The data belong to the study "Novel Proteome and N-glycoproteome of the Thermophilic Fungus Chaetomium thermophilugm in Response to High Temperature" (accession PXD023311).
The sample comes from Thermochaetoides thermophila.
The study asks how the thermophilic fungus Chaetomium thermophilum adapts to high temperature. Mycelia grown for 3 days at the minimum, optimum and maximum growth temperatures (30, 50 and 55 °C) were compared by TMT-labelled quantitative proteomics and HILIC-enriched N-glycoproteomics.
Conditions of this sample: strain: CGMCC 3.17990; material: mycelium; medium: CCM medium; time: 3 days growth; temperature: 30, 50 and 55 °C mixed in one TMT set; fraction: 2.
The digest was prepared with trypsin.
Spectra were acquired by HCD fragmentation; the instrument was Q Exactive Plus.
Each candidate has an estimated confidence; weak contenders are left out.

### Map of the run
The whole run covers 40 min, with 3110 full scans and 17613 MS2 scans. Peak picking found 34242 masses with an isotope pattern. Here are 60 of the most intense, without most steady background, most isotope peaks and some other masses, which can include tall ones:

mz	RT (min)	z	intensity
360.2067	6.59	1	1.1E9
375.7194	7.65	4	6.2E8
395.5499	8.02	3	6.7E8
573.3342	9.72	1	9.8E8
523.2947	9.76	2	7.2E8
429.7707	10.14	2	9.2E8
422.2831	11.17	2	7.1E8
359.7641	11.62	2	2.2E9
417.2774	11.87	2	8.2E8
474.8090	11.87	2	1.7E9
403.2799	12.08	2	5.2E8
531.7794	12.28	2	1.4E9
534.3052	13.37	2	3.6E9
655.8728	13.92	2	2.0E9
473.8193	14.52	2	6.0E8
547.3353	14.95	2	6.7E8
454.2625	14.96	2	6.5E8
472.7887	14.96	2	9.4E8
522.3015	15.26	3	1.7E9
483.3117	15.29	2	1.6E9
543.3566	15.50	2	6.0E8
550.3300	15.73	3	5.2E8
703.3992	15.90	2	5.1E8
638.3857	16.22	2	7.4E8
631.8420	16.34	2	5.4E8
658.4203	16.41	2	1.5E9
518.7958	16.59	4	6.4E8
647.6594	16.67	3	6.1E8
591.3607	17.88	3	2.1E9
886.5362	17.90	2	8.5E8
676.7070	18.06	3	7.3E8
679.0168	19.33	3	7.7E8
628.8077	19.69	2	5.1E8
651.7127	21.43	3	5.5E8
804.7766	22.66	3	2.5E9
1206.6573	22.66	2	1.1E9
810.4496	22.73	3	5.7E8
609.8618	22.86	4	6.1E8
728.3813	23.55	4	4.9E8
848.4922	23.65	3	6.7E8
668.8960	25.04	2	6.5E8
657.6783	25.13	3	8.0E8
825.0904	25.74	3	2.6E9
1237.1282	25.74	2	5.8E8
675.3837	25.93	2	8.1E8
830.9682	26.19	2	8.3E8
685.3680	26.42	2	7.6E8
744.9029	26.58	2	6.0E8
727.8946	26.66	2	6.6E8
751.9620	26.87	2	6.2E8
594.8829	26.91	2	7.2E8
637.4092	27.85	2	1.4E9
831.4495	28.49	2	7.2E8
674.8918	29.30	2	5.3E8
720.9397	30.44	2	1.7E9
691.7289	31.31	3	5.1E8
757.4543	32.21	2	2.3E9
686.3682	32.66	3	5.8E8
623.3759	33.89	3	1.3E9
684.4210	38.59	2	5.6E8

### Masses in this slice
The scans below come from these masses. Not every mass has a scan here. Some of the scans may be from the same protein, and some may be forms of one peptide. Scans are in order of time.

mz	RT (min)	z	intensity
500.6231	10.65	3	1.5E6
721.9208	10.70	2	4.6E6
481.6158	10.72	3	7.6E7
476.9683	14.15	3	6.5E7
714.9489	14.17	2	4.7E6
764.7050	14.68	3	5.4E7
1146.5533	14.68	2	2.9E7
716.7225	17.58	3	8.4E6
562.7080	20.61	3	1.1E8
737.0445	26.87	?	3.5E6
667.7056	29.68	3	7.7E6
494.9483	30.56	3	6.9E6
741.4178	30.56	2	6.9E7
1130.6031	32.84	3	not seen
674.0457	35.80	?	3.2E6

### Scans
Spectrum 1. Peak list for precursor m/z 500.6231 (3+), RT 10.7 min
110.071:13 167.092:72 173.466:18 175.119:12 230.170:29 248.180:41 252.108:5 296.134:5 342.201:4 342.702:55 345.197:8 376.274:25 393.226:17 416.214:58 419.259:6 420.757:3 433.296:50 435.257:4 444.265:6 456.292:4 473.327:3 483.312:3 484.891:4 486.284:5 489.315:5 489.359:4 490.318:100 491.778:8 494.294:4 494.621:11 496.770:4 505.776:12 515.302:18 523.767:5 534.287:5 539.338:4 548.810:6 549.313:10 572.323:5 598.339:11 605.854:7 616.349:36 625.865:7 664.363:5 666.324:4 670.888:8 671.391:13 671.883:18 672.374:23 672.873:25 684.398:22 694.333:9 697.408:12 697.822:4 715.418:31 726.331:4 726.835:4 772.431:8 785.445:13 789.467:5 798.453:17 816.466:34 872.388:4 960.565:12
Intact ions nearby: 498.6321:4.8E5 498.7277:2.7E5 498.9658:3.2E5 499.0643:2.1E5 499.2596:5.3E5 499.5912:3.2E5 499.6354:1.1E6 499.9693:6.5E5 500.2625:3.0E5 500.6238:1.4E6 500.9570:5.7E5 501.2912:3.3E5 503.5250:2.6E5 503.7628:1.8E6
Explained peaks:
- y1 +K(tmt), 376.27
- y2 +G, 433.30
- y3 +G, 490.32
- y4 +H(cam), 684.40
- y4²⁺, 342.70
- y5 +T, 785.45
- y5²⁺, 393.23
- b1 +(tmt)-D, 345.20
- b2 +V, 444.27
- b3 +A, 515.30
- b4 +T, 616.35
- b5 +V, 715.42
- b6 +T, 816.47
- b7²⁺ +H(cam), 505.78
- b8²⁺ +G, 534.29
- b4-H2O, 598.34
- b5-H2O, 697.41
- b6-H2O, 798.45
- b7-H2O²⁺, 496.77
- p-H2O³⁺, 494.62
- int H(cam)G, 252.11
- int TH(cam), 296.13
- immonium H, 110.07
- intact tag, 230.17
Hits:
1. (tmt)-DVATVTH(cam)GGK(tmt) - fairly confident, 90%
Protein: Probable endonuclease LCL3 (CTHT_0013430, G0S1F7, Chaetomium thermophilum)

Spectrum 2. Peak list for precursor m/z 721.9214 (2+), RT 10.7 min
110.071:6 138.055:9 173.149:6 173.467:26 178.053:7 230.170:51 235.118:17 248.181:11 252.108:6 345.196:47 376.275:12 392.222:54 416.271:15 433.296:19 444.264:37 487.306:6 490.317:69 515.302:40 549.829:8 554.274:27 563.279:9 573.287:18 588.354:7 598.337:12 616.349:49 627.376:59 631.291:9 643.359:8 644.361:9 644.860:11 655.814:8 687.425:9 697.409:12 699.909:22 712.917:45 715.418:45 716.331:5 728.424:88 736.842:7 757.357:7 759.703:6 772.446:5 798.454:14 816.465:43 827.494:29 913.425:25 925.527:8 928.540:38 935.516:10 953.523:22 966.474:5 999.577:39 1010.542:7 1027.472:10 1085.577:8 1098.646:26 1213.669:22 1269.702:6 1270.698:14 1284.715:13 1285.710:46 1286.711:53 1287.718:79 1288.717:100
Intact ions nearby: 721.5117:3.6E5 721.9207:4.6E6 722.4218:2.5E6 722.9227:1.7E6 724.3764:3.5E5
Against scan 1, the neutral mass is about 57.02 Da lighter. Shared peaks include scan 1's b2, b3, b4, b5, b6, y1, y2 and y3. Moved by the same mass: scan 1's y4 to 627.38, y5 to 728.42.
Explained peaks:
- y1 +K(tmt), 376.28
- y2 +G, 433.30
- y3 +G, 490.32
- y4 +H, 627.38
- y5 +T, 728.42
- y6 +V, 827.49
- y7 +T, 928.54
- y8 +A, 999.58
- y9 +V, 1098.65
- y9²⁺, 549.83
- b1 +(tmt)-D, 345.20
- b2 +V, 444.26
- b3 +A, 515.30
- b4 +T, 616.35
- b5 +V, 715.42
- b6 +T, 816.47
- b7 +H, 953.52
- b8 +G, 1010.54
- b4-H2O, 598.34
- b5-H2O, 697.41
- b6-H2O, 798.45
- b7-H2O, 935.52
- a2, 416.27
- a3, 487.31
- a4, 588.35
- a5, 687.43
- a7, 925.53
- p-H2O²⁺, 712.92
- int HGG, 252.11
- immonium H, 110.07
- intact tag, 230.17
Hits:
1. (tmt)-DVATVTHGGK(tmt) - confident, 99%
Protein: Probable endonuclease LCL3 (CTHT_0013430, G0S1F7, Chaetomium thermophilum)

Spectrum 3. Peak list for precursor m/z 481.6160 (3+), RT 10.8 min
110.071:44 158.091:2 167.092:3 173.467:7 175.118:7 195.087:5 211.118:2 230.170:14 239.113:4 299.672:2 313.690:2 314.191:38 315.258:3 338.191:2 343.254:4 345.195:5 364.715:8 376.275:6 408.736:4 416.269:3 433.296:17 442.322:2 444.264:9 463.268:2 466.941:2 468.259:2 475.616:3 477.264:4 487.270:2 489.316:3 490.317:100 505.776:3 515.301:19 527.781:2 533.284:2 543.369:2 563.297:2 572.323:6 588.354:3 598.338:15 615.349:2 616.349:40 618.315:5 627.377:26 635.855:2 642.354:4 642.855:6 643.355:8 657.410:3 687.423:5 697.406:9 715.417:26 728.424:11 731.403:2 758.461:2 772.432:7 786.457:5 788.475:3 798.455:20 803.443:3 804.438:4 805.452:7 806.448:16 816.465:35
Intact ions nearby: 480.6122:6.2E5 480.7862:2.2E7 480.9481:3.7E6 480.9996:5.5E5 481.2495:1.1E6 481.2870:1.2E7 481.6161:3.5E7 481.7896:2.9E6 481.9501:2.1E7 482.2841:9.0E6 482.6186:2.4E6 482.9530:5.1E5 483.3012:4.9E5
Same neutral mass as scan 2, at another charge and at about the same time. Shared peaks include scan 2's b4, b5, b6, y1, y2, y3, y4 and y5.
Explained peaks:
- y1 +K(tmt), 376.28
- y2 +G, 433.30
- y3 +G, 490.32
- y4 +H, 627.38
- y4²⁺, 314.19
- y5 +T, 728.42
- y5²⁺, 364.72
- b1 +(tmt)-D, 345.20
- b2 +V, 444.26
- b3 +A, 515.30
- b4 +T, 616.35
- b5 +V, 715.42
- b6 +T, 816.47
- b7²⁺ +H, 477.26
- b8²⁺ +G, 505.78
- b4-H2O, 598.34
- b5-H2O, 697.41
- b6-H2O, 798.46
- b7-H2O²⁺, 468.26
- a2, 416.27
- a4, 588.35
- a5, 687.42
- a6, 788.48
- p-H2O³⁺, 475.62
- int HG-CO, 167.09
- int HG, 195.09
- int TH-CO, 211.12
- int TH, 239.11
- immonium H, 110.07
- intact tag, 230.17
Hits:
1. (tmt)-DVATVTHGGK(tmt) - confident, 99%
Protein: Probable endonuclease LCL3 (CTHT_0013430, G0S1F7, Chaetomium thermophilum)
Likely interfering peptide: (tmt)-IVTGGER (2+, m/z 480.79): y1 175.12, b2 442.32, b3 543.37, y6 618.32, b5 657.41, b6 786.46

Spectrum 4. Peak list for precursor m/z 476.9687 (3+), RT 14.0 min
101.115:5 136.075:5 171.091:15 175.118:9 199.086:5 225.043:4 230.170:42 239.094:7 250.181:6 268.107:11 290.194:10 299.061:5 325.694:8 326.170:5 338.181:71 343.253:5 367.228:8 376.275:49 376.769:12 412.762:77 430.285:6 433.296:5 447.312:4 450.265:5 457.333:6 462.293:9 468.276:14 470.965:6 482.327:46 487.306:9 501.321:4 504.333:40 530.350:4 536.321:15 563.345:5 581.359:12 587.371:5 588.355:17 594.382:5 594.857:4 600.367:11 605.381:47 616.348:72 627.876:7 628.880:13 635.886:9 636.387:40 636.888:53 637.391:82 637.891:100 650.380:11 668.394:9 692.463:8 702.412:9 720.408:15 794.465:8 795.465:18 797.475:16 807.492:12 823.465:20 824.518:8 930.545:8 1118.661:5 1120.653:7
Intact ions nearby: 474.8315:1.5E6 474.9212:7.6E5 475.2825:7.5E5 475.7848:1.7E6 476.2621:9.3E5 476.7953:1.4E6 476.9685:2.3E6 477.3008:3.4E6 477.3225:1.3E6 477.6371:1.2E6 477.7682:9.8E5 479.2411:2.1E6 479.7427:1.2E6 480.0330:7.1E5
Explained peaks:
- y1 +K(tmt), 376.28
- y3 +QT, 605.38
- y4 +D, 720.41
- y6 +PL, 930.55
- b1 +(tmt)-L, 343.25
- b2²⁺ +R, 250.18
- b5 +PLD, 824.52
- b5²⁺, 412.76
- y3-H2O, 587.37
- y3-NH3, 588.36
- b2-NH3, 482.33
- b3-NH3²⁺, 290.19
- b4-NH3, 692.46
- b5-NH3, 807.49
- b6-NH3²⁺, 468.28
- p-H2O³⁺, 470.97
- int PLD, 326.17
- intact tag, 230.17
Hits:
1. (tmt)-LRPLDQTK(tmt) - fairly confident, 90%
2. (tmt)-LRPLDTQK(tmt) - doubtful, 5%
The peaks leave doubt about the order of one residue pair.
Protein: Probable endonuclease LCL3 (CTHT_0013430, G0S1F7, Chaetomium thermophilum)

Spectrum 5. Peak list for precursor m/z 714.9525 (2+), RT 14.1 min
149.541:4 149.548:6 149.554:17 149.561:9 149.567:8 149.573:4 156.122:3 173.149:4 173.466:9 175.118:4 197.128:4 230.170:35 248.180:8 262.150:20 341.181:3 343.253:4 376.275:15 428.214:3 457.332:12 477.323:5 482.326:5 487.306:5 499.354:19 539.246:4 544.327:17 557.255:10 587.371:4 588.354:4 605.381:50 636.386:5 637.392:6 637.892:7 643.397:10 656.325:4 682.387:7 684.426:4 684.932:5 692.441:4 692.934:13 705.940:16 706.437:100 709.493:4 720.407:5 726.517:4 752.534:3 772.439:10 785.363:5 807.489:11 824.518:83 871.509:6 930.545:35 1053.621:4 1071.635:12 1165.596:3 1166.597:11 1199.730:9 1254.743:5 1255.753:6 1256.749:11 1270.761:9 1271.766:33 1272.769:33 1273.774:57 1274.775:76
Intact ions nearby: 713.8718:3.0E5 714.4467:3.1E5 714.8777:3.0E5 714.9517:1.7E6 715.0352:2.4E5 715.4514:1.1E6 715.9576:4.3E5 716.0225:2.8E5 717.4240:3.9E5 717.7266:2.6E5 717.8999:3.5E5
The same neutral mass as scan 4, at another charge and at about the same time. Shared peaks include that scan's b1, b5, y1, y3, y4 and y6.
Explained peaks:
- y1 +K(tmt), 376.28
- y2 +T, 477.32
- y3 +Q, 605.38
- y4 +D, 720.41
- y6 +PL, 930.55
- b1 +(tmt)-L, 343.25
- b2 +R, 499.35
- b4 +PL, 709.49
- b5 +D, 824.52
- b7 +QT, 1053.62
- y3-H2O, 587.37
- y3-NH3, 588.35
- b2-NH3, 482.33
- b5-NH3, 807.49
- p-H2O²⁺, 705.94
- p-NH3²⁺, 706.44
- intact tag, 230.17
Hits:
1. (tmt)-LRPLDQTK(tmt) - confident, 99%
Protein: Probable endonuclease LCL3 (CTHT_0013430, G0S1F7, Chaetomium thermophilum)

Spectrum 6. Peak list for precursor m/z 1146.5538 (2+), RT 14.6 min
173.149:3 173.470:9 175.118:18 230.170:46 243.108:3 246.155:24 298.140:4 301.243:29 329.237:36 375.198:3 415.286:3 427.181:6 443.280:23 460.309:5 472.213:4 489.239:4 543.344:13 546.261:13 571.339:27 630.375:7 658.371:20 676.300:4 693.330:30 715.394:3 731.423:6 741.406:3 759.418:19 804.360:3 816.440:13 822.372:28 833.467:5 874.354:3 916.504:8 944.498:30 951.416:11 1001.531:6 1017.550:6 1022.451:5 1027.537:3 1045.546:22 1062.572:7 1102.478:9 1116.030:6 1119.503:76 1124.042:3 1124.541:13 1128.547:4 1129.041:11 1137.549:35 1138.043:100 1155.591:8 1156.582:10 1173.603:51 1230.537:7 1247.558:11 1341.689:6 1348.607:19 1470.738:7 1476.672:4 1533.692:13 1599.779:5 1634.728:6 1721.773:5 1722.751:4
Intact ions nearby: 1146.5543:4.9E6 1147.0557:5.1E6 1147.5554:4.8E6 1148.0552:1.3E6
Explained peaks:
- y1 +R, 175.12
- y2 +A, 246.16
- y3 +E, 375.20
- y4 +N, 489.24
- y5 +G, 546.26
- y6 +F, 693.33
- y7 +E, 822.37
- y8 +E, 951.42
- y9 +A, 1022.45
- y10 +P, 1119.50
- y11 +Q, 1247.56
- y12 +T, 1348.61
- y13 +Q, 1476.67
- y14 +G, 1533.69
- y15 +T, 1634.73
- y16 +S, 1721.77
- b1 +(tmt)-V, 329.24
- b2 +N, 443.28
- b3 +Q, 571.34
- b4 +S, 658.37
- b5 +T, 759.42
- b6 +G, 816.44
- b7 +Q, 944.50
- b8 +T, 1045.55
- b9 +Q, 1173.60
- b11 +PA, 1341.69
- b12 +E, 1470.74
- b13 +E, 1599.78
- y4-NH3, 472.21
- y6-NH3, 676.30
- y7-H2O, 804.36
- y10-NH3, 1102.48
- y11-NH3, 1230.54
- b5-H2O, 741.41
- b8-H2O, 1027.54
- b9-H2O, 1155.59
- b9-NH3, 1156.58
- a1, 301.24
- a2, 415.29
- a3, 543.34
- a4, 630.38
- a5, 731.42
- a7, 916.50
- a8, 1017.55
- p-H2O²⁺, 1137.55
- p-NH3²⁺, 1138.04
- int NQ, 243.11
- int PAE, 298.14
- int PAEE, 427.18
- intact tag, 230.17
Hits:
1. (tmt)-VNQSTGQTQPAEEFGNEAR - confident, 99%
Protein: Probable endonuclease LCL3 (CTHT_0013430, G0S1F7, Chaetomium thermophilum)

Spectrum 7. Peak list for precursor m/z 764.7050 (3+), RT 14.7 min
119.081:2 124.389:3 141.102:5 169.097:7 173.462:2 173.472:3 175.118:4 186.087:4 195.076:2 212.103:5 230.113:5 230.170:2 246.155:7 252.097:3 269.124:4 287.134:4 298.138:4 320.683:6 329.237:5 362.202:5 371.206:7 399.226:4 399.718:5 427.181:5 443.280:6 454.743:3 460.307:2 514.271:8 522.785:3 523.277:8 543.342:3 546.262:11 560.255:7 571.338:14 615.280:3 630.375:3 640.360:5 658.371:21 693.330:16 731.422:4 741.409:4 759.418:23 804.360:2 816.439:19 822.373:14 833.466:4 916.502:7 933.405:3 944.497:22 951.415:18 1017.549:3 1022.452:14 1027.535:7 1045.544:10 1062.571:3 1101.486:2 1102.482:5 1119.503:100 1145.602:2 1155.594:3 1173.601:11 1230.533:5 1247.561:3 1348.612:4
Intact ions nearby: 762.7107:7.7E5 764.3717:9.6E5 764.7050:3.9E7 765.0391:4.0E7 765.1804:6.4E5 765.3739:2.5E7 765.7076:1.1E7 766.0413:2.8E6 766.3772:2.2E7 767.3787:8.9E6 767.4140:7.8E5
Same neutral mass as scan 6, in a different charge state and at about the same time. Recurring here: scan 6's y5, y6, y7, y8, y9, y10, y11 and y12.
Explained peaks:
- y1 +R, 175.12
- y2 +A, 246.16
- y5 +GNE, 546.26
- y6 +F, 693.33
- y7 +E, 822.37
- y8 +E, 951.42
- y9 +A, 1022.45
- y10 +P, 1119.50
- y10²⁺, 560.26
- y11 +Q, 1247.56
- y12 +T, 1348.61
- b1 +(tmt)-V, 329.24
- b2 +N, 443.28
- b3 +Q, 571.34
- b4 +S, 658.37
- b5 +T, 759.42
- b6 +G, 816.44
- b7 +Q, 944.50
- b8 +T, 1045.54
- b9 +Q, 1173.60
- y7-H2O, 804.36
- y8-H2O, 933.41
- y10-H2O, 1101.49
- y10-NH3, 1102.48
- y11-NH3, 1230.53
- y11-H2O²⁺, 615.28
- b4-H2O, 640.36
- b5-H2O, 741.41
- b8-H2O, 1027.54
- b9-H2O, 1155.59
- a3, 543.34
- a4, 630.38
- a5, 731.42
- a7, 916.50
- a8, 1017.55
- a9, 1145.60
- int PA-CO, 141.10
- int PA, 169.10
- int GQ, 186.09
- int QT-H2O, 212.10
- int QT, 230.11
- int TGQ-H2O, 269.12
- int TGQ, 287.13
- int PAE, 298.14
- int PAEE, 427.18
- intact tag, 230.17
Hits:
1. (tmt)-VNQSTGQTQPAEEFGNEAR - confident, 99%
Protein: Probable endonuclease LCL3 (CTHT_0013430, G0S1F7, Chaetomium thermophilum)

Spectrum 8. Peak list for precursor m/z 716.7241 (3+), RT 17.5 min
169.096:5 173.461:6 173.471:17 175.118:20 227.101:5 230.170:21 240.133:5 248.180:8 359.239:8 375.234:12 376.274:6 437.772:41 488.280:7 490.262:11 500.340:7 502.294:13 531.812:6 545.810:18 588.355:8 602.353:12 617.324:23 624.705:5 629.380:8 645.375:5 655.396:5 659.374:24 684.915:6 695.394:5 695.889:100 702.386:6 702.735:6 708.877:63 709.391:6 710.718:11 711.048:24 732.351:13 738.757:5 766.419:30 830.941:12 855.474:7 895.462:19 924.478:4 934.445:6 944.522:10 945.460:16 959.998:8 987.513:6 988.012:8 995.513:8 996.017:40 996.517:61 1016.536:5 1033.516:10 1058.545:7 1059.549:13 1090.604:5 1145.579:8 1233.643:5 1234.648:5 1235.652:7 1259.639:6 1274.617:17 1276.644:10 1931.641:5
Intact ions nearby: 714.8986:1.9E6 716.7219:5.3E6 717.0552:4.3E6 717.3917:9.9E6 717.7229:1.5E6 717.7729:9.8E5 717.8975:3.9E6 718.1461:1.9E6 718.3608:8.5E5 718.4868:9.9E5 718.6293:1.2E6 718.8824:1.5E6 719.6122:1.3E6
Explained peaks:
- y1 +R, 175.12
- y3 +LA, 359.24
- y4 +E, 488.28
- y5 +E, 617.32
- y6 +D, 732.35
- y8 +NV, 945.46
- y9 +I, 1058.55
- y10 +S, 1145.58
- y11 +E, 1274.62
- y14²⁺ +K(tmt)TD, 924.48
- b4²⁺, 437.77
- b5²⁺ +E, 502.29
- b6 +S, 1090.60
- b6²⁺, 545.81
- b7²⁺ +I, 602.35
- b8²⁺ +N, 659.37
- b10²⁺ +VD, 766.42
- b11²⁺ +E, 830.94
- b12²⁺ +E, 895.46
- p-H2O³⁺, 710.72
- p-NH3³⁺, 711.05
- intact tag, 230.17
Hits:
1. (tmt)-AK(tmt)TDESINVDEELAR - confident, 99%
Protein: HMG box domain-containing protein (CTHT_0026170, G0S6B6, Chaetomium thermophilum)

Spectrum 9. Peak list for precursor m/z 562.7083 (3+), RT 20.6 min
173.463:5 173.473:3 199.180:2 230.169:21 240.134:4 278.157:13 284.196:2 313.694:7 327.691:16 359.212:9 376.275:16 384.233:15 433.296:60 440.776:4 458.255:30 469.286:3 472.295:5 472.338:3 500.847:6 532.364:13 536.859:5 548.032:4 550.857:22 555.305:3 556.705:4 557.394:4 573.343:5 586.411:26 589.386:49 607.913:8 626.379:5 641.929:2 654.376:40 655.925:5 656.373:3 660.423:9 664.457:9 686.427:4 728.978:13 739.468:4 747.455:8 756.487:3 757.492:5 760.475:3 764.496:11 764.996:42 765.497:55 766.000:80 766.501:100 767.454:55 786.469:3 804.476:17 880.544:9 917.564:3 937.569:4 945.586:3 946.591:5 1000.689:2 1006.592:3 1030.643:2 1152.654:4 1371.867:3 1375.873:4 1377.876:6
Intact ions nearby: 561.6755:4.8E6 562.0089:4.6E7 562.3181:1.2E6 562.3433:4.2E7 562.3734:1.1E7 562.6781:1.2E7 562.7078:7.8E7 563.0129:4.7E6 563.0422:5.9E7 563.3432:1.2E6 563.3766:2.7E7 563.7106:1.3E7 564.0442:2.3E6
Explained peaks:
- y1 +K(tmt), 376.28
- y3 +PI, 586.41
- y4²⁺ +K(tmt), 472.34
- y5 +G, 1000.69
- y5²⁺, 500.85
- y6²⁺ +L, 557.39
- y7²⁺ +T, 607.91
- y8²⁺ +L, 664.46
- b1 +(tmt)-E, 359.21
- b2 +L, 472.30
- b3 +T, 573.34
- b4 +L, 686.43
- b6²⁺ +GK(tmt), 550.86
- b8²⁺ +PI, 655.93
- p-H2O³⁺, 556.71
- intact tag, 230.17
Hits:
1. (tmt)-ELTLGK(tmt)PIK(tmt) - fairly confident, 90%
Protein: Probable endonuclease LCL3 (CTHT_0013430, G0S1F7, Chaetomium thermophilum)
Likely interfering peptide: (tmt)-NNPVLIGSAGVGK(tmt) (3+, m/z 562.01): y2 433.30, b2 458.26, y3 532.36, b3 555.31, y4 589.39, b4 654.38, y5 660.42, y6 747.46, b5 767.45, y7 804.48, b6 880.54, y8 917.56, b7 937.57, y9 1030.64, b10 1152.65

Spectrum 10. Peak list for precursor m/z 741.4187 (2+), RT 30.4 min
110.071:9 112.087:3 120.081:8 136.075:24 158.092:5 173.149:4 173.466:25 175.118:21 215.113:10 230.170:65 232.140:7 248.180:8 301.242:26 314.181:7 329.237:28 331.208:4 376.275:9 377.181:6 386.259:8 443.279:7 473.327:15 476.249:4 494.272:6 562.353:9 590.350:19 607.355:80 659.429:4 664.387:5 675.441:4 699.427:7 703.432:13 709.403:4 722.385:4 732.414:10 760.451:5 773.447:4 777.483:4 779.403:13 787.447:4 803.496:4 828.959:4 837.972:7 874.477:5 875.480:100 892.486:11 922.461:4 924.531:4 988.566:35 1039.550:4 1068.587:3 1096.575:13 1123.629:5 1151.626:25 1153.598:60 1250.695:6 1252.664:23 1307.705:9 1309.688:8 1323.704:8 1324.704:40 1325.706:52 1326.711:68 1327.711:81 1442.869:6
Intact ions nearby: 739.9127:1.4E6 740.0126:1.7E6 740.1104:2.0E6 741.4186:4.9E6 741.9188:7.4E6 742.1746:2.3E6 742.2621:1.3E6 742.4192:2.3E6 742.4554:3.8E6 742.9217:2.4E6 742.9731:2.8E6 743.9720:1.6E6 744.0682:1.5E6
Explained peaks:
- y1 +R, 175.12
- y2 +G, 232.14
- y3 +V, 331.21
- y4 +Y, 494.27
- y5 +L, 607.36
- y6 +D, 722.39
- y7 +G, 779.40
- y8 +I, 892.49
- y9 +F, 1039.55
- y10 +G, 1096.58
- y11 +G, 1153.60
- b1 +(tmt)-V, 329.24
- b2 +G, 386.26
- b3 +G, 443.28
- b4 +F, 590.35
- b5 +I, 703.43
- b6 +G, 760.45
- b7 +D, 875.48
- b8 +L, 988.57
- b9 +Y, 1151.63
- b10 +V, 1250.70
- b11 +G, 1307.71
- y1-NH3, 158.09
- y2-NH3, 215.11
- y3-NH3, 314.18
- y8-H2O, 874.48
- a1, 301.24
- a4, 562.35
- a5, 675.44
- a9, 1123.63
- p-H2O²⁺, 732.41
- immonium R-NH3, 112.09
- immonium F, 120.08
- immonium Y, 136.08
- intact tag, 230.17
Hits:
1. (tmt)-VGGFIGDLYVGR - confident, 99%
Protein: Probable endonuclease LCL3 (CTHT_0013430, G0S1F7, Chaetomium thermophilum)

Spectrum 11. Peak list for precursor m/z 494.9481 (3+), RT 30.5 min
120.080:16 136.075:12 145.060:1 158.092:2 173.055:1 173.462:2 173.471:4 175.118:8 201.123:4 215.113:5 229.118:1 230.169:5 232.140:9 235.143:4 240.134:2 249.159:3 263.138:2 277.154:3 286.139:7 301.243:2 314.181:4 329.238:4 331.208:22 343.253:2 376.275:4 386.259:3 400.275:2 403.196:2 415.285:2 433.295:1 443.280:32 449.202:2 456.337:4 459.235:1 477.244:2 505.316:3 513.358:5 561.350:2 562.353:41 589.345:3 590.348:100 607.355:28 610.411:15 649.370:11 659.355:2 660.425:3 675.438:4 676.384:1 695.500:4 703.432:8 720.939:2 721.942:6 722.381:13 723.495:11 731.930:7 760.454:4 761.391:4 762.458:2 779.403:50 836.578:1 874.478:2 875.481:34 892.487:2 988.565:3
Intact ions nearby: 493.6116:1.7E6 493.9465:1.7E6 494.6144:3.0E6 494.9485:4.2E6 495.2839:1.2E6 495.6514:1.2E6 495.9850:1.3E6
Explained peaks:
- y1 +R, 175.12
- y2 +G, 232.14
- y3 +V, 331.21
- y5 +LY, 607.36
- y6 +D, 722.38
- y7 +G, 779.40
- y8 +I, 892.49
- b1 +(tmt)-V, 329.24
- b2 +G, 386.26
- b3 +G, 443.28
- b4 +F, 590.35
- b5 +I, 703.43
- b6 +G, 760.45
- b7 +D, 875.48
- b8 +L, 988.57
- y1-NH3, 158.09
- y2-NH3, 215.11
- y3-NH3, 314.18
- y4-NH3, 477.24
- y7-H2O, 761.39
- y8-H2O, 874.48
- a1, 301.24
- a3, 415.29
- a4, 562.35
- a5, 675.44
- int GD-CO, 145.06
- int GD, 173.06
- int DL-CO, 201.12
- int DL, 229.12
- int YV-CO, 235.14
- int LY-CO, 249.16
- int YV, 263.14
- int LY, 277.15
- int IGD, 286.14
- int GDLY, 449.20
- immonium F, 120.08
- immonium Y, 136.08
- intact tag, 230.17
Hits:
1. (tmt)-VGGFIGDLYVGR selected as M+1 - confident, 99%
Protein: Probable endonuclease LCL3 (CTHT_0013430, G0S1F7, Chaetomium thermophilum)

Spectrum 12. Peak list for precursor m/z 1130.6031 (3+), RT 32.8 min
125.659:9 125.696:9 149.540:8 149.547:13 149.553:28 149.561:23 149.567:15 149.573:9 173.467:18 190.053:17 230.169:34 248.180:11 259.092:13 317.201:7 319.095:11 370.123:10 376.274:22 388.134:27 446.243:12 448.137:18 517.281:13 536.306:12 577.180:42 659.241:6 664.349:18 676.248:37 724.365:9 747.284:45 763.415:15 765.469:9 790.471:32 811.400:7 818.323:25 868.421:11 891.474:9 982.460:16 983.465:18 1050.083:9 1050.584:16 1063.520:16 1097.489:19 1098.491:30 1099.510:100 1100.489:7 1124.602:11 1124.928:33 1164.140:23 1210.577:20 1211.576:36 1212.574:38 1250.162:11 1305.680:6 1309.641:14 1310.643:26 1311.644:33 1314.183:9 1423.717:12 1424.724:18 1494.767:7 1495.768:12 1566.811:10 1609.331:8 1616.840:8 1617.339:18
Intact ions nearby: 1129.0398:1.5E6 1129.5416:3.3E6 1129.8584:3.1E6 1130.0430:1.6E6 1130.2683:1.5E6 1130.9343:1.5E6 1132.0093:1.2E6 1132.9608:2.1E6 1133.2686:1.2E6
Explained peaks:
- y1 +K(tmt), 376.27
- y4 +ELF, 765.47
- y8²⁺, 790.47
- y13²⁺, 1050.08
- y15²⁺ +VE, 1164.14
- y17²⁺ +GD, 1250.16
- y18²⁺ +Q, 1314.18
- b1 +(tmt)-S, 317.20
- b2 +E, 446.24
- b3 +A, 517.28
- b4 +F, 664.35
- b5 +V, 763.42
- b6 +Q, 891.47
- b8 +GD, 1063.52
- y18-NH3²⁺, 1305.68
- p-H2O³⁺, 1124.60
- p-NH3³⁺, 1124.93
- intact tag, 230.17
- y13²⁺ isotope, 1050.58
Hits:
1. (tmt)-SEAFVQGDVETGFVDK(tmt)WRDELFK(tmt) - confident, 99%
Protein: Acetyl-CoA hydrolase (CTHT_0015140, G0S1X1, Chaetomium thermophilum)

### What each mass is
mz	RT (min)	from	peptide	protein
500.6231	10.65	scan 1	(tmt)-DVATVTH(cam)GGK(tmt)	Probable endonuclease LCL3 (G0S1F7)
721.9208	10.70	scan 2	(tmt)-DVATVTHGGK(tmt)	Probable endonuclease LCL3 (G0S1F7)
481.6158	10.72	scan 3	(tmt)-DVATVTHGGK(tmt)	Probable endonuclease LCL3 (G0S1F7)
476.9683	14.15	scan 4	(tmt)-LRPLDQTK(tmt)	Probable endonuclease LCL3 (G0S1F7)
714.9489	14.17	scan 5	(tmt)-LRPLDQTK(tmt)	Probable endonuclease LCL3 (G0S1F7)
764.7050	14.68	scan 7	(tmt)-VNQSTGQTQPAEEFGNEAR	Probable endonuclease LCL3 (G0S1F7)
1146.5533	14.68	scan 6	(tmt)-VNQSTGQTQPAEEFGNEAR	Probable endonuclease LCL3 (G0S1F7)
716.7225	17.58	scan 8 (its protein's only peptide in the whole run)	(tmt)-AK(tmt)TDESINVDEELAR	HMG box domain-containing protein (G0S6B6) (rests on one peptide)
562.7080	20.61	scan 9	(tmt)-ELTLGK(tmt)PIK(tmt)	Probable endonuclease LCL3 (G0S1F7)
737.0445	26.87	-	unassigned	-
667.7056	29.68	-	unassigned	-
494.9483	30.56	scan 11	(tmt)-VGGFIGDLYVGR selected as M+1	Probable endonuclease LCL3 (G0S1F7)
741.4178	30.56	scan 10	(tmt)-VGGFIGDLYVGR	Probable endonuclease LCL3 (G0S1F7)
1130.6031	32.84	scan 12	(tmt)-SEAFVQGDVETGFVDK(tmt)WRDELFK(tmt)	Acetyl-CoA hydrolase (G0S1X1)
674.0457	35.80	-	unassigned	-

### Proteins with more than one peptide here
- Scans 1, 2, 3, 4, 5, 6, 7, 9, 10 and 11: 5 peptides of Probable endonuclease LCL3 (CTHT_0013430, G0S1F7, Chaetomium thermophilum). These scans cover residues 60-68, 209-227, 396-405, 558-569 and 747-754 of its 885 residues.